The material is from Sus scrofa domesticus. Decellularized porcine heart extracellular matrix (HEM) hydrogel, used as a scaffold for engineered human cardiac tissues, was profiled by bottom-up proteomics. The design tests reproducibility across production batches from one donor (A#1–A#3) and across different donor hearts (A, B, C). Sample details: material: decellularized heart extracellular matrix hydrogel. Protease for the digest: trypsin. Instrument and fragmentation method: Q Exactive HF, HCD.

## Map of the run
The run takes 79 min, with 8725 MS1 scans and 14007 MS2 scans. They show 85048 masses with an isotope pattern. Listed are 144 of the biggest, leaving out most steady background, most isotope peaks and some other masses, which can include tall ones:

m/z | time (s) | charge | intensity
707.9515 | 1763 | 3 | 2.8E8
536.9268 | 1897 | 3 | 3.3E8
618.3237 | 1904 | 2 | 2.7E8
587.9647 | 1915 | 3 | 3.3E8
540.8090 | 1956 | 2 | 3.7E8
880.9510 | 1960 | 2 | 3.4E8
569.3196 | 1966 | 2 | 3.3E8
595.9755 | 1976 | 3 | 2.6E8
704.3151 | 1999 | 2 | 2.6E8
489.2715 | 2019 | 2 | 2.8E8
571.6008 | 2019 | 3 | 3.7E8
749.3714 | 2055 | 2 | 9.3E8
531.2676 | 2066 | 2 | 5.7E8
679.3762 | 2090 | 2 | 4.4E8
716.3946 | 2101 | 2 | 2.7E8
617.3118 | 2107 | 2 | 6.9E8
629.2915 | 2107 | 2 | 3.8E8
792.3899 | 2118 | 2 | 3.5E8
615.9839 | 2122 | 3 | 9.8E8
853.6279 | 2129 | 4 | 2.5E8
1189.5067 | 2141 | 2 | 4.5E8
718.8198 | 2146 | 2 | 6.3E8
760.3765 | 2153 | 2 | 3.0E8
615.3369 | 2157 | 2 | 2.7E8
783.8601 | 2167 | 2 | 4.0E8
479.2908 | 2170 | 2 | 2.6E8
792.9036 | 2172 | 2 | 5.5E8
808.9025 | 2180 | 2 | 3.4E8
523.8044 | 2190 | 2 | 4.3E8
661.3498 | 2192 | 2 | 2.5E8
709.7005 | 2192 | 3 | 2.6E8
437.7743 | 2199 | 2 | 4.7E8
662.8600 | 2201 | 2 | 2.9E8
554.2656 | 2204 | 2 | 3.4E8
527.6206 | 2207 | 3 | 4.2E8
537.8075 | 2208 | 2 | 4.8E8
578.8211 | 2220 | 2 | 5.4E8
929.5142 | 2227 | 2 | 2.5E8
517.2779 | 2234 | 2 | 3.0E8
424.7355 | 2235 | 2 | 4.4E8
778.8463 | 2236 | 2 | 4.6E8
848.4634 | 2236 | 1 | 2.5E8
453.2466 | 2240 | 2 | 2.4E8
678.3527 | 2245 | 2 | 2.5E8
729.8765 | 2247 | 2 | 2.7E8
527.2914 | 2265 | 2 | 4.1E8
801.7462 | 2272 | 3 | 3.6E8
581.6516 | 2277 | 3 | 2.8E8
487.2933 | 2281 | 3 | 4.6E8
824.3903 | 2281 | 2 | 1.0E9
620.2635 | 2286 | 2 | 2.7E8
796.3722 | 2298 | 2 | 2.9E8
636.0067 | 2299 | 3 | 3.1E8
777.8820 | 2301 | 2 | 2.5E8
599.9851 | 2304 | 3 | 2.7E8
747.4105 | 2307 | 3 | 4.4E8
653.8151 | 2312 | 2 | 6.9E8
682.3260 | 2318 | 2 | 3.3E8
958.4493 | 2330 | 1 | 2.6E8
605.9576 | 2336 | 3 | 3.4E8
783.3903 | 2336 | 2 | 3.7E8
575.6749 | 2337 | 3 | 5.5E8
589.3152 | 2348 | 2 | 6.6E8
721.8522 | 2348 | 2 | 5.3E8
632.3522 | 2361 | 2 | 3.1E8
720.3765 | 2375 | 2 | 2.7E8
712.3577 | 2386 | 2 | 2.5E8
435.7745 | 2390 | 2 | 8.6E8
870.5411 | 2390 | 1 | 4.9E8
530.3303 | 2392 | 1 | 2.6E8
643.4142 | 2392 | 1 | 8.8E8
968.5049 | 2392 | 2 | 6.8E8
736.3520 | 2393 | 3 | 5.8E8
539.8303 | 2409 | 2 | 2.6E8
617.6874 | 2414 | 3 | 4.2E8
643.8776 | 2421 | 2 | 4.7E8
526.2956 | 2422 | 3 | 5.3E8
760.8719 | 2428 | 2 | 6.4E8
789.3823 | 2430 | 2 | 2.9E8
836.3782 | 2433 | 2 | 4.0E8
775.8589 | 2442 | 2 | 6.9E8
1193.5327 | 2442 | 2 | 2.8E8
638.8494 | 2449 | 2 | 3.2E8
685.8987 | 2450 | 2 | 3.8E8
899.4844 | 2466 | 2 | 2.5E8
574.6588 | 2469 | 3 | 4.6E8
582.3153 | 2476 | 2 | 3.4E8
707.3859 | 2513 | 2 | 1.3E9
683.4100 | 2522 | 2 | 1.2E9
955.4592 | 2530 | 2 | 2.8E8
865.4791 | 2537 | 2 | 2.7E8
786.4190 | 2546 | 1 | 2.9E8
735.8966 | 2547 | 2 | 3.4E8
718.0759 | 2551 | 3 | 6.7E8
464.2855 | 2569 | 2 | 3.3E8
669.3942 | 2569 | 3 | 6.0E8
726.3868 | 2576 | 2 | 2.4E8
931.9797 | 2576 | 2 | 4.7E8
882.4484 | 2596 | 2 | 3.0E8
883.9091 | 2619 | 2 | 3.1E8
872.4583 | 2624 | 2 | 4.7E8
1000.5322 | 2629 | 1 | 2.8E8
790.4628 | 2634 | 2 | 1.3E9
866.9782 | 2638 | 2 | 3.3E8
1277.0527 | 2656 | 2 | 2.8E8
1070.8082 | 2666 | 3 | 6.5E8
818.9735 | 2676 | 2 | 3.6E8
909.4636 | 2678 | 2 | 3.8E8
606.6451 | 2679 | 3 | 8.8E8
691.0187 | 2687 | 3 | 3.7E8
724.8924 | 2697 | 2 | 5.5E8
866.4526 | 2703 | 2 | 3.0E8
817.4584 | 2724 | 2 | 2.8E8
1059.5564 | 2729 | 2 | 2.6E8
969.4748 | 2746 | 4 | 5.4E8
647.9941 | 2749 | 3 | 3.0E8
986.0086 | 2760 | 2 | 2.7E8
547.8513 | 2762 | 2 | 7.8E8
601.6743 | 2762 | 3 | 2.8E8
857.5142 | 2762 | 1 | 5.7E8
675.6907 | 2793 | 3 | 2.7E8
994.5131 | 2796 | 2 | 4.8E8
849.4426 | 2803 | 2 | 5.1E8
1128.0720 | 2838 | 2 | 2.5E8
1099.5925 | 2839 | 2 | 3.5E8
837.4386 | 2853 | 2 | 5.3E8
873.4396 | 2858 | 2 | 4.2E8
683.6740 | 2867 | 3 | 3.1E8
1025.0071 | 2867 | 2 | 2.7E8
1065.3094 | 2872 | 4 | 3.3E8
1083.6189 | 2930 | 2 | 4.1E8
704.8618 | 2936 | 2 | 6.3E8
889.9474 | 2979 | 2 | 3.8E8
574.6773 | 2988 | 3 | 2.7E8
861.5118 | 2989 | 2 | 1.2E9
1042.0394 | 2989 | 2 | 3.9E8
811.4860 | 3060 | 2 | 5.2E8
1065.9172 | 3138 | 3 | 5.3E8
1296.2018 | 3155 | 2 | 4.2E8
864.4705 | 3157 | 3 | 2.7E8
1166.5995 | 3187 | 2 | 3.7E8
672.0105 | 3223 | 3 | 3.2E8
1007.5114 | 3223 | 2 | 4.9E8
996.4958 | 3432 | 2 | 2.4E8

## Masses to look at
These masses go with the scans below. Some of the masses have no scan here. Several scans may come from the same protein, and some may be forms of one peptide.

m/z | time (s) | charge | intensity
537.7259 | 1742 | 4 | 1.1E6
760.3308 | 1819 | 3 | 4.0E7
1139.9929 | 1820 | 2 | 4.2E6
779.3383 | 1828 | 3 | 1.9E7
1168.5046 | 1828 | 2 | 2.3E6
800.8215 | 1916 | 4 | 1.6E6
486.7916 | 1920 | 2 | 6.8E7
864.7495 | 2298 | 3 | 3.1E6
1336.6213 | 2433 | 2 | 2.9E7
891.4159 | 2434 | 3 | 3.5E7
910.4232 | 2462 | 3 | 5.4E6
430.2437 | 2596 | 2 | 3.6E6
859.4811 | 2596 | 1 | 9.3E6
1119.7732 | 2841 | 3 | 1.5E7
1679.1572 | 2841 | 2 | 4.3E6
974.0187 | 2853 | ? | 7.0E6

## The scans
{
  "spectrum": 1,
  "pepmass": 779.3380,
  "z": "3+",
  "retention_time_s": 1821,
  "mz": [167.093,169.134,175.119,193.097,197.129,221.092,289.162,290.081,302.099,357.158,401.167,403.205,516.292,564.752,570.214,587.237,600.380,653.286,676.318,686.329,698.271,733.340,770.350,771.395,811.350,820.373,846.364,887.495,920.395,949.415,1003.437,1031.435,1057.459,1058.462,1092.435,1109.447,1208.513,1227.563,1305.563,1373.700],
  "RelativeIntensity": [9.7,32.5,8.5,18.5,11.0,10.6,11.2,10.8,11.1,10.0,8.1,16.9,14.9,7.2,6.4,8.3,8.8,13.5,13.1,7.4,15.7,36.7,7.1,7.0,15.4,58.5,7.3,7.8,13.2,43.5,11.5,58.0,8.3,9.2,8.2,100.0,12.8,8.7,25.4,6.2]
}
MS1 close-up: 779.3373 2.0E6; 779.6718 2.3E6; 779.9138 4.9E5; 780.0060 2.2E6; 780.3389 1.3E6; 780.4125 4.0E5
Annotation:
175.119,y(1) +R
289.162,y(3) +GG
403.205,y(4) +N
516.292,y(5) +L
676.318,y(6) +C[+57.0215]
733.340,y(7) +G
820.373,y(8) +S
949.415,y(9) +E
1109.447,y(10) +C[+57.0215]
1208.513,y(11) +V
1305.563,y(12) +P
653.286,y(12)++
1058.462,y(19)++
221.092,b(2) +GY
686.329,b(6)
846.364,b(7) +C[+57.0215]
1031.435,b(9) +GQ
564.752,b(10)++ +P
1227.563,b(11) +V
193.097,a(2)
1003.437,a(9)
169.134,internal PV-CO
197.129,internal PV
290.081,internal C[+57.0215]E
357.158,internal PVC[+57.0215]
Plausible peptides:
1. GYIGTH[+57.0215]C[+57.0215]GQPVC[+57.0215]ESGC[+57.0215]LNGGR (prob. 0.70)
2. other (prob. 0.30)
Source protein: Fibrillin-1 (FBN1, Q9TV36), if the peptide is right

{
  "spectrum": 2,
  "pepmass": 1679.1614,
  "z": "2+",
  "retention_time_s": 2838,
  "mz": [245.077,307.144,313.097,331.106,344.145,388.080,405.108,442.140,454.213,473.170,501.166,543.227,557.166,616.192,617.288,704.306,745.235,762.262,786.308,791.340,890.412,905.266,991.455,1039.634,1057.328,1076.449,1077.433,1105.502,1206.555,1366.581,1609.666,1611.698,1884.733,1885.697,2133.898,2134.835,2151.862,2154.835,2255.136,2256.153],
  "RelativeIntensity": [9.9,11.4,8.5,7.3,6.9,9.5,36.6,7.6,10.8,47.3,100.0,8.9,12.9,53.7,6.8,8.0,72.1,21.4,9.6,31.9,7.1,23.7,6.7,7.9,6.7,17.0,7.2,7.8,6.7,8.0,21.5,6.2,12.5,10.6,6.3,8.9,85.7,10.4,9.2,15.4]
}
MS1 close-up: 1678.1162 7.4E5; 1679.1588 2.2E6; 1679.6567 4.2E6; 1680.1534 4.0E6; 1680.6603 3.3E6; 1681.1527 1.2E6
Annotation:
307.144,y(2) +C[+57.0215]K
454.213,y(3) +F
704.306,y(5) +SY
791.340,y(6) +S
890.412,y(7) +V
991.455,y(8) +T
1105.502,y(9) +N
1206.555,y(10) +T
1366.581,y(11) +C[+57.0215]
1609.666,y(14) +GGE
1884.733,y(16) +C[+57.0215]D
2151.862,y(19) +PGI
1076.449,y(19)++
388.080,b(3) +C[+39.9949]ED
501.166,b(4) +I
616.192,b(5) +D
745.235,b(6) +E
905.266,b(7) +C[+57.0215]
2134.835,y(19)-NH3
473.170,a(4)
245.077,internal ED
344.145,internal DID
405.108,internal DEC[+57.0215]
543.227,internal PGIC[+57.0215]D
Plausible peptides:
1. C[+39.9949]EDIDEC[+57.0215]STIPGIC[+57.0215]DGGEC[+57.0215]TNTVSSYFC[+57.0215]K (prob. 0.70)
2. other (prob. 0.30)
Source protein: Fibrillin-1 (FBN1, Q9TV36), if the peptide is right

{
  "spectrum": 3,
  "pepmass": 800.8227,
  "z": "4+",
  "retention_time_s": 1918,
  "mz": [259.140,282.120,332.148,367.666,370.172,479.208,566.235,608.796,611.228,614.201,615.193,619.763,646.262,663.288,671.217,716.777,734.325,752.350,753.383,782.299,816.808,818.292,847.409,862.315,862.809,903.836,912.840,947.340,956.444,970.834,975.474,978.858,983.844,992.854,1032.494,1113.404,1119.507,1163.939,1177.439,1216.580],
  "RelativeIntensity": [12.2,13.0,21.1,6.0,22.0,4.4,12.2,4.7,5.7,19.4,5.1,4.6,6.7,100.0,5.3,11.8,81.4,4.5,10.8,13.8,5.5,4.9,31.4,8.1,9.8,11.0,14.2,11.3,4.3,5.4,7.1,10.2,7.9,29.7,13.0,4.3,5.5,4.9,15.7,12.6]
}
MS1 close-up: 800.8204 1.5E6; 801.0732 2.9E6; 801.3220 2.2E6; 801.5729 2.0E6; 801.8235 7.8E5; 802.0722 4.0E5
Annotation:
479.208,y(4)
566.235,y(5) +S
663.288,y(6) +P
332.148,y(6)++
734.325,y(7) +A
367.666,y(7)++
847.409,y(8) +I
975.474,y(9) +Q
1032.494,y(10) +G
1119.507,y(11) +S
1216.580,y(12) +P
608.796,y(12)++
282.120,b(2) +H[+57.0215]S
614.201,b(5) +C[+57.0215]GD
671.217,b(6) +G
818.292,b(7) +F
611.228,b(10)++ +C[+57.0215]SR
716.777,b(12)++ +PN
782.299,b(13)++ +M
862.315,b(14)++ +C[+57.0215]
912.840,b(15)++ +T
992.854,b(16)++ +C[+57.0215]
1113.404,b(19)++ +PSG
1177.439,b(20)++ +Q
646.262,y(6)-NH3
903.836,b(15)-H2O++
983.844,b(16)-H2O++
370.172,internal PSGQ
862.809,b(14)++ isotope
Plausible peptides:
1. H[+57.0215]SC[+57.0215]GDGFC[+57.0215]SRPNMC[+57.0215]TC[+57.0215]PSGQIAPSC[+57.0215]GSR (prob. 0.50)
2. [+57.0215]-HSC[+57.0215]GDGFC[+57.0215]SRPNMC[+57.0215]TC[+57.0215]PSGQIAPSC[+57.0215]GSR (prob. 0.20)
3. other (prob. 0.30)
The site of the modification is ambiguous.
Source protein: Fibrillin-1 (FBN1, Q9TV36), if the peptide is right

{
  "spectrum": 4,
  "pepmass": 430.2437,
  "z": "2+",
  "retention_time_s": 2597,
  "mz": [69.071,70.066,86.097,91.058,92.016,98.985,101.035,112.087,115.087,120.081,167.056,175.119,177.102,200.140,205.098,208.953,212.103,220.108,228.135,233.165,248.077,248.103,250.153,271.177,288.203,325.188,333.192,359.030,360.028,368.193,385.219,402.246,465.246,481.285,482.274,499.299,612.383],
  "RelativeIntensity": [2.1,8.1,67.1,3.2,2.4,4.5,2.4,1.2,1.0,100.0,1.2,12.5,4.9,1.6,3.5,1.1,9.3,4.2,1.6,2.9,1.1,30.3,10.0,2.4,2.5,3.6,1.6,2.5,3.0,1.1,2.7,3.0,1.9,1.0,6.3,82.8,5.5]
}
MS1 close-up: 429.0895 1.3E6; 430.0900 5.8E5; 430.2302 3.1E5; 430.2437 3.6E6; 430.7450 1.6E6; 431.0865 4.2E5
Annotation:
175.119,y(1) +R
288.203,y(2) +I
402.246,y(3) +N
499.299,y(4) +P
250.153,y(4)++
612.383,y(5) +I
101.035,b(1) +[+43.0058]-G
248.103,b(2) +F
271.177,y(2)-NH3
385.219,y(3)-NH3
481.285,y(4)-H2O
482.274,y(4)-NH3
220.108,a(2)
333.192,a(3)
200.140,internal NI-CO
212.103,internal PN
228.135,internal NI
325.188,internal IPN
70.066,imm. P
86.097,imm. L/I
112.087,imm. R-NH3
120.081,imm. F
Plausible peptides:
1. [+43.0058]-GFIPNIR (prob. 0.90)
Source protein: Fibrillin-1 (FBN1, Q9TV36)

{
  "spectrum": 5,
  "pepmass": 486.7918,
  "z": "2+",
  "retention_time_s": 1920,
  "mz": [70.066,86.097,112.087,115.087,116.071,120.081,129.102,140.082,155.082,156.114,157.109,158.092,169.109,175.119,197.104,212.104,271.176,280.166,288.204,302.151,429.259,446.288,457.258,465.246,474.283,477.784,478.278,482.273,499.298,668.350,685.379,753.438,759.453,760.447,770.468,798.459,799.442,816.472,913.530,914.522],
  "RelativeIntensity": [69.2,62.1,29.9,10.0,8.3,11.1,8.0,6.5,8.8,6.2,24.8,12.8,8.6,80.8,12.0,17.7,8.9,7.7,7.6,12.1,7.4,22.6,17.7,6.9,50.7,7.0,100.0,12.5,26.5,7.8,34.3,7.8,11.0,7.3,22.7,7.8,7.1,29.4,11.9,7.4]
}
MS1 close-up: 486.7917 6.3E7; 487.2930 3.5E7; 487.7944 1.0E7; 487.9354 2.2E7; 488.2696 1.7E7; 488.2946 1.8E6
Relative to scan 4, the neutral mass is about 113.10 Da heavier. Shared peaks include scan 4's y(1), y(2) and y(4).
Annotation:
175.119,y(1) +R
288.204,y(2) +I
499.298,y(4) +PN
759.453,y(6) +FI
816.472,y(7) +G
474.283,b(4)
685.379,b(6) +PN
798.459,b(7) +I
157.109,y(1)-H2O
158.092,y(1)-NH3
271.176,y(2)-NH3
482.273,y(4)-NH3
799.442,y(7)-NH3
197.104,b(2)-NH3
457.258,b(4)-NH3
668.350,b(6)-NH3
446.288,a(4)
770.468,a(7)
477.784,prec-H2O++
478.278,prec-NH3++
212.104,internal PN
70.066,imm. P
86.097,imm. L/I
112.087,imm. R-NH3
120.081,imm. F
Plausible peptides:
1. RGFIPNIR (prob. 0.99)
Source protein: Fibrillin-1 (FBN1, Q9TV36)

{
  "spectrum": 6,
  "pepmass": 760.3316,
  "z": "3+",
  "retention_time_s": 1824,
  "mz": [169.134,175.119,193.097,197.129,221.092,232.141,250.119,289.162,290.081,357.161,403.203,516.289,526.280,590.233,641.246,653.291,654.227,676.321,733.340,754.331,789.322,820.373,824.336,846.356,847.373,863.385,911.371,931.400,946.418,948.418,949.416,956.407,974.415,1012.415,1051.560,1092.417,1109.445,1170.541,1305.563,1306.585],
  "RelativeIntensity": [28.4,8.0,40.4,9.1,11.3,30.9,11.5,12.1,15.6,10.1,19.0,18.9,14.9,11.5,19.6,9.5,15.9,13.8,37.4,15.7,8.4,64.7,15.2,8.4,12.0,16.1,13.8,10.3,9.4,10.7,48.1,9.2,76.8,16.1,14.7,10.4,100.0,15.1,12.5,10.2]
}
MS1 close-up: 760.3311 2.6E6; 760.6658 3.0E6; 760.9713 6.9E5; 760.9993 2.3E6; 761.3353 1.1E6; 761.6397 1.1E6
Annotation:
175.119,y(1) +R
232.141,y(2) +G
289.162,y(3) +G
403.203,y(4) +N
516.289,y(5) +L
676.321,y(6) +C[+57.0215]
733.340,y(7) +G
820.373,y(8) +S
949.416,y(9) +E
1109.445,y(10) +C[+57.0215]
1305.563,y(12) +PV
653.291,y(12)++
221.092,b(2) +GY
846.356,b(8)
974.415,b(9) +Q
1170.541,b(11) +PV
931.400,y(9)-H2O
1092.417,y(10)-NH3
956.407,b(9)-H2O
193.097,a(2)
946.418,a(9)
754.331,prec-H2O+++
169.134,internal PV-CO
197.129,internal PV
290.081,internal C[+57.0215]E
357.161,internal PVC[+57.0215]
Plausible peptides:
1. GYIGTHC[+57.0215]GQPVC[+57.0215]ESGC[+57.0215]LNGGR (prob. 0.99)
Source protein: Fibrillin-1 (FBN1, Q9TV36)

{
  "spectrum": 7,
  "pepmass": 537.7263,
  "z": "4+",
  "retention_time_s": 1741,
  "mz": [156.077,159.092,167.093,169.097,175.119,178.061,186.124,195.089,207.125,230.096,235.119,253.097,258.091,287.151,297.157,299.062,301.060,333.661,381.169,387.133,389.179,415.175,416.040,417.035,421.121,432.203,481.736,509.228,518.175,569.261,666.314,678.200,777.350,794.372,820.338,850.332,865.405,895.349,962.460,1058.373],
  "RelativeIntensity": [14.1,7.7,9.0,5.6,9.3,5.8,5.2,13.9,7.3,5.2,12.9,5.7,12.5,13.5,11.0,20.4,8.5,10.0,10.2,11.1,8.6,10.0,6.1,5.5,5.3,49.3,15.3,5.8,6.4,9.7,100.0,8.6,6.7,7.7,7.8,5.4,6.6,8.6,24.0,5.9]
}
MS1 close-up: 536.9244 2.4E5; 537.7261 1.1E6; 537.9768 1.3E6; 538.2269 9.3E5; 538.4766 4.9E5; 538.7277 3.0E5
Annotation:
175.119,y(1) +R
432.203,y(3) +PC[+57.0215]
569.261,y(4) +H
666.314,y(5) +P
333.661,y(5)++
794.372,y(6) +Q
865.405,y(7) +A
962.460,y(8) +P
481.736,y(8)++
820.338,y(13)++
509.228,b(4)
895.349,b(7) +PC[+57.0215]E
415.175,y(3)-NH3
777.350,y(6)-NH3
389.179,y(6)-NH3++
850.332,b(14)-NH3++
287.151,a(2)
167.093,internal GH-CO
169.097,internal PA
195.089,internal GH
207.125,internal HP-CO
230.096,internal PC[+57.0215]-CO
235.119,internal HP
258.091,internal PC[+57.0215]
297.157,internal PAQ
381.169,internal WGH
387.133,internal PC[+57.0215]E
421.121,internal C[+57.0215]EM
518.175,internal PC[+57.0215]EM
678.200,internal PC[+57.0215]EMC[+57.0215]
159.092,imm. W
Plausible peptides:
1. [+57.0215]-AWGHPC[+57.0215]EMC[+57.0215]PAQPHPC[+57.0215]R (prob. 0.55)
2. AWGH[+57.0215]PC[+57.0215]EMC[+57.0215]PAQPHPC[+57.0215]R (prob. 0.15)
3. other (prob. 0.30)
The site of the modification is ambiguous.
Source protein: Fibrillin-1 (FBN1, Q9TV36), if the peptide is right

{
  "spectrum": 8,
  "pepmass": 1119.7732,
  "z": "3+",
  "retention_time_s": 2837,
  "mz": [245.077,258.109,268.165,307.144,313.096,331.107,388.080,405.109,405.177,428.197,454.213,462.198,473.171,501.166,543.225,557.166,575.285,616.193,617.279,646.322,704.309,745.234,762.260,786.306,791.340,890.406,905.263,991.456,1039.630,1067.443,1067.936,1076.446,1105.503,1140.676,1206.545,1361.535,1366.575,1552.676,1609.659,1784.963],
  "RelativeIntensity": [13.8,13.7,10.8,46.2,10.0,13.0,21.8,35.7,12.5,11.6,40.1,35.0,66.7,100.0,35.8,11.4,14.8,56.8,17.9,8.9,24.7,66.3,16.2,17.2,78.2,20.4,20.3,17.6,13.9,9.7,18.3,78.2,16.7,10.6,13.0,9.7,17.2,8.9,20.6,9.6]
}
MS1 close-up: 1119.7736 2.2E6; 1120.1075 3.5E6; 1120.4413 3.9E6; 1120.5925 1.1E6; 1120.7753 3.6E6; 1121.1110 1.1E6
Annotation:
307.144,y(2) +C[+57.0215]K
454.213,y(3) +F
617.279,y(4) +Y
704.309,y(5) +S
791.340,y(6) +S
890.406,y(7) +V
991.456,y(8) +T
1105.503,y(9) +N
1206.545,y(10) +T
1366.575,y(11) +C[+57.0215]
1609.659,y(14) +GGE
1076.446,y(19)++
388.080,b(3) +C[+39.9949]ED
501.166,b(4) +I
616.193,b(5) +D
745.234,b(6) +E
905.263,b(7) +C[+57.0215]
1067.443,y(19)-H2O++
1067.936,y(19)-NH3++
473.171,a(4)
245.077,internal ED
268.165,internal IPG
405.109,internal DEC[+57.0215]
428.197,internal PGIC[+57.0215]
543.225,internal PGIC[+57.0215]D
Plausible peptides:
1. C[+39.9949]EDIDEC[+57.0215]STIPGIC[+57.0215]DGGEC[+57.0215]TNTVSSYFC[+57.0215]K (prob. 0.70)
2. other (prob. 0.30)
Source protein: Fibrillin-1 (FBN1, Q9TV36), if the peptide is right

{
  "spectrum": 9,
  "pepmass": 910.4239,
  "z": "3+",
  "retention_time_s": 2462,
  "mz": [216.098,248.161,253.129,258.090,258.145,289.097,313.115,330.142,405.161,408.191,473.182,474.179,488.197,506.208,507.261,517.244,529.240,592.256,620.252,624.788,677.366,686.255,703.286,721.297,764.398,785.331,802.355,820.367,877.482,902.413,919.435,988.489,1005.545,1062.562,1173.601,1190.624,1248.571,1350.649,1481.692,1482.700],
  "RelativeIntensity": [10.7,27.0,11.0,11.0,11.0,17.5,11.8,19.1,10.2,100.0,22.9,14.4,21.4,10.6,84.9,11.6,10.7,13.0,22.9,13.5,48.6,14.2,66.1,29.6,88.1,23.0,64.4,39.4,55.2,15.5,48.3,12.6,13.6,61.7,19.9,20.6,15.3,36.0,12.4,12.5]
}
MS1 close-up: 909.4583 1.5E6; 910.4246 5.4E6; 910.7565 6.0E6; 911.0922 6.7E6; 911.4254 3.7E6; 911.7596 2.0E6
Annotation:
248.161,y(2) +TK
408.191,y(3) +C[+57.0215]
507.261,y(4) +V
677.366,y(6) +GI
764.398,y(7) +S
877.482,y(8) +L
1005.545,y(9) +Q
1062.562,y(10) +G
1190.624,y(11) +Q
1350.649,y(12) +C[+57.0215]
1481.692,y(13) +M
216.098,b(2) +[+57.0215]-TG
473.182,b(4) +PC[+57.0215]
620.252,b(5) +F
721.297,b(6) +T
820.367,b(7) +V
919.435,b(8) +V
1248.571,b(11) +SNQ
1173.601,y(11)-NH3
703.286,b(6)-H2O
802.355,b(7)-H2O
592.256,a(5)
258.090,internal PC[+57.0215]
258.145,internal LSG
289.097,internal C[+57.0215]Q
330.142,internal SNQ
405.161,internal PC[+57.0215]F
474.179,internal C[+57.0215]QGQ
506.208,internal PC[+57.0215]FT
1482.700,y(13) isotope
Plausible peptides:
1. [+57.0215]-TGPC[+57.0215]FTVVSNQMC[+57.0215]QGQLSGIVC[+57.0215]TK (prob. 0.70)
2. other (prob. 0.30)
Source protein: Fibrillin-1 (FBN1, Q9TV36), if the peptide is right

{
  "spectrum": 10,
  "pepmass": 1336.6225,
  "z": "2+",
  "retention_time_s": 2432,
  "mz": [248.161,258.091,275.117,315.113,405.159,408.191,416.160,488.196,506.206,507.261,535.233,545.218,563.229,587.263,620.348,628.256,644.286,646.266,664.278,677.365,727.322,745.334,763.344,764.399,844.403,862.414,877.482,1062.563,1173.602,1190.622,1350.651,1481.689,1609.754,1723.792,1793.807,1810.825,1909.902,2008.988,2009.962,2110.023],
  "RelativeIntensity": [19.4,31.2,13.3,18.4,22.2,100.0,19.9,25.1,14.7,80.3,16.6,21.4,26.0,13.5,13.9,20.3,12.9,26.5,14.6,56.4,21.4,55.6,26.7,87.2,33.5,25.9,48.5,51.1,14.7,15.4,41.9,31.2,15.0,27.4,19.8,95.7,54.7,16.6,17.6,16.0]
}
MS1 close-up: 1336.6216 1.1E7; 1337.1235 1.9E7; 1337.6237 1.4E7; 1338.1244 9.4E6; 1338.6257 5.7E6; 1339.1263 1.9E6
Annotation:
248.161,y(2) +TK
408.191,y(3) +C[+57.0215]
507.261,y(4) +V
620.348,y(5) +I
677.365,y(6) +G
764.399,y(7) +S
877.482,y(8) +L
1062.563,y(10) +GQ
1190.622,y(11) +Q
1350.651,y(12) +C[+57.0215]
1481.689,y(13) +M
1609.754,y(14) +Q
1723.792,y(15) +N
1810.825,y(16) +S
1909.902,y(17) +V
2110.023,y(19) +TV
416.160,b(4)
563.229,b(5) +F
664.278,b(6) +T
763.344,b(7) +V
862.414,b(8) +V
1173.602,y(11)-NH3
1793.807,y(16)-NH3
545.218,b(5)-H2O
646.266,b(6)-H2O
745.334,b(7)-H2O
844.403,b(8)-H2O
535.233,a(5)
258.091,internal PC[+57.0215]
315.113,internal GPC[+57.0215]
405.159,internal PC[+57.0215]F
506.206,internal PC[+57.0215]FT
Plausible peptides:
1. TGPC[+57.0215]FTVVSNQMC[+57.0215]QGQLSGIVC[+57.0215]TK (prob. 0.99)
Source protein: Fibrillin-1 (FBN1, Q9TV36)

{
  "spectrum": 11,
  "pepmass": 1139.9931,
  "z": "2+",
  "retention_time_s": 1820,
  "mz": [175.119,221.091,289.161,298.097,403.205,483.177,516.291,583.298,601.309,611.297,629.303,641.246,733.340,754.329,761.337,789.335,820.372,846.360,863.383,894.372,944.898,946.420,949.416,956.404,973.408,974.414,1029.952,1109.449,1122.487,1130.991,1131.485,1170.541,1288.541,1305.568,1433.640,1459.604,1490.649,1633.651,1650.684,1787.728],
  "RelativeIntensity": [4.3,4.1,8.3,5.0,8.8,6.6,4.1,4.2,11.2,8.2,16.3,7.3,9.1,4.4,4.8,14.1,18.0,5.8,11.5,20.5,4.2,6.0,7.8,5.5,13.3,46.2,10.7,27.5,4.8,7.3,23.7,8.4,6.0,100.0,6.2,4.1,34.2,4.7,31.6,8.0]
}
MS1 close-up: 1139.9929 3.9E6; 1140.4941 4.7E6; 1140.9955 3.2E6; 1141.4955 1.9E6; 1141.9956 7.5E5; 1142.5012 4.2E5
Same neutral mass as scan 6, in a different charge state and at about the same time. Recurring here: that scan's y(3), y(4), y(5), y(7), y(8), y(9), y(10) and y(12).
Annotation:
175.119,y(1) +R
289.161,y(3) +GG
403.205,y(4) +N
516.291,y(5) +L
733.340,y(7) +GC[+57.0215]
820.372,y(8) +S
949.416,y(9) +E
1109.449,y(10) +C[+57.0215]
1305.568,y(12) +PV
1433.640,y(13) +Q
1490.649,y(14) +G
1650.684,y(15) +C[+57.0215]
1787.728,y(16) +H
894.372,y(16)++
944.898,y(17)++ +T
973.408,y(18)++ +G
1029.952,y(19)++ +I
221.091,b(2) +GY
629.303,b(6)
789.335,b(7) +C[+57.0215]
846.360,b(8) +G
974.414,b(9) +Q
1170.541,b(11) +PV
1459.604,b(13) +C[+57.0215]E
1288.541,y(12)-NH3
1633.651,y(15)-NH3
611.297,b(6)-H2O
956.404,b(9)-H2O
601.309,a(6)
761.337,a(7)
946.420,a(9)
1130.991,prec-H2O++
1131.485,prec-NH3++
298.097,internal HC[+57.0215]
483.177,internal HC[+57.0215]GQ
Plausible peptides:
1. GYIGTHC[+57.0215]GQPVC[+57.0215]ESGC[+57.0215]LNGGR (prob. 0.99)
Source protein: Fibrillin-1 (FBN1, Q9TV36)

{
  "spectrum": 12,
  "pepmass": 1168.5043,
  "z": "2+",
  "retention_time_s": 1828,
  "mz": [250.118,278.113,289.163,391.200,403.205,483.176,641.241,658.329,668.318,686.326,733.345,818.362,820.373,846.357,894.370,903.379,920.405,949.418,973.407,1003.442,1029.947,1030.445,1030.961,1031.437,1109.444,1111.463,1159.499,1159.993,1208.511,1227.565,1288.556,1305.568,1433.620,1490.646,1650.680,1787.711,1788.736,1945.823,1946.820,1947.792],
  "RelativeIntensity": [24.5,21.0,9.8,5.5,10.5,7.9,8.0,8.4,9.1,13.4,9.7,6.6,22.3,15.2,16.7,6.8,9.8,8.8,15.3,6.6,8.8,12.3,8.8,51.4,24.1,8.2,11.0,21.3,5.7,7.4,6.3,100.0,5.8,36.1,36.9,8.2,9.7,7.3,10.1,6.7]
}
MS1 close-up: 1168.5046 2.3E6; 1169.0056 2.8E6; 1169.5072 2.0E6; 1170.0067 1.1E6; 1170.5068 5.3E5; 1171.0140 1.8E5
Compared with scan 6, this peptide measures about 57.02 Da heavier. Recurring here: scan 6's y(3), y(4), y(7), y(8), y(9), y(10) and y(12). Moved by the same mass: scan 6's b(2) to 278.113, b(8) to 903.379, b(9) to 1031.437, b(11) to 1227.565.
Annotation:
289.163,y(3) +GGR
403.205,y(4) +N
733.345,y(7) +GC[+57.0215]L
820.373,y(8) +S
949.418,y(9) +E
1109.444,y(10) +C[+57.0215]
1208.511,y(11) +V
1305.568,y(12) +P
1433.620,y(13) +Q
1490.646,y(14) +G
1650.680,y(15) +C[+57.0215]
894.370,y(16)++ +H
1945.823,y(18) +GT
973.407,y(18)++
1029.947,y(19)++ +I
278.113,b(2) +[+57.0215]-GY
391.200,b(3) +I
686.326,b(6) +GTH
846.357,b(7) +C[+57.0215]
903.379,b(8) +G
1031.437,b(9) +Q
1227.565,b(11) +PV
1288.556,y(12)-NH3
668.318,b(6)-H2O
250.118,a(2)
658.329,a(6)
818.362,a(7)
1003.442,a(9)
1159.499,prec-H2O++
1159.993,prec-NH3++
483.176,internal HC[+57.0215]GQ
1030.445,y(19)++ isotope
1946.820,y(18) isotope
Plausible peptides:
1. [+57.0215]-GYIGTHC[+57.0215]GQPVC[+57.0215]ESGC[+57.0215]LNGGR (prob. 0.70)
2. other (prob. 0.30)
Source protein: Fibrillin-1 (FBN1, Q9TV36), if the peptide is right

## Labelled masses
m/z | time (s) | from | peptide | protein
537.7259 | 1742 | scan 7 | [+57.0215]-AWGHPC[+57.0215]EMC[+57.0215]PAQPHPC[+57.0215]R (uncertain) | FBN1, if the peptide is right
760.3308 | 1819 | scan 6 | GYIGTHC[+57.0215]GQPVC[+57.0215]ESGC[+57.0215]LNGGR | FBN1
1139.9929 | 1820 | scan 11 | GYIGTHC[+57.0215]GQPVC[+57.0215]ESGC[+57.0215]LNGGR | FBN1
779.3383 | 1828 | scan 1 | GYIGTH[+57.0215]C[+57.0215]GQPVC[+57.0215]ESGC[+57.0215]LNGGR (uncertain) | FBN1, if the peptide is right
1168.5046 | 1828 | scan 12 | [+57.0215]-GYIGTHC[+57.0215]GQPVC[+57.0215]ESGC[+57.0215]LNGGR (uncertain) | FBN1, if the peptide is right
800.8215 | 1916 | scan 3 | H[+57.0215]SC[+57.0215]GDGFC[+57.0215]SRPNMC[+57.0215]TC[+57.0215]PSGQIAPSC[+57.0215]GSR (uncertain) | FBN1, if the peptide is right
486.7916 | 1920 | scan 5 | RGFIPNIR | FBN1
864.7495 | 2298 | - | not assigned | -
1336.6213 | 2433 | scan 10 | TGPC[+57.0215]FTVVSNQMC[+57.0215]QGQLSGIVC[+57.0215]TK | FBN1
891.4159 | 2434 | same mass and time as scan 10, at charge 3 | TGPC[+57.0215]FTVVSNQMC[+57.0215]QGQLSGIVC[+57.0215]TK | FBN1
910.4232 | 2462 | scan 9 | [+57.0215]-TGPC[+57.0215]FTVVSNQMC[+57.0215]QGQLSGIVC[+57.0215]TK (uncertain) | FBN1, if the peptide is right
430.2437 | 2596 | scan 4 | [+43.0058]-GFIPNIR | FBN1
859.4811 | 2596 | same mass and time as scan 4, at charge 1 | [+43.0058]-GFIPNIR | FBN1
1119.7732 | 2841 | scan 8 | C[+39.9949]EDIDEC[+57.0215]STIPGIC[+57.0215]DGGEC[+57.0215]TNTVSSYFC[+57.0215]K (uncertain) | FBN1, if the peptide is right
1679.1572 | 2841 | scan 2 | C[+39.9949]EDIDEC[+57.0215]STIPGIC[+57.0215]DGGEC[+57.0215]TNTVSSYFC[+57.0215]K (uncertain) | FBN1, if the peptide is right
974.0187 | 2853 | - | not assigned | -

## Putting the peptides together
- Scans 4, 5, 6, 10 and 11: 4 peptides of Fibrillin-1 (FBN1, Q9TV36). These scans cover residues 139-159, 183-206 and 233-240 of its 2871 residues. Scans 1, 2, 3, 7, 8, 9 and 12 may belong here too.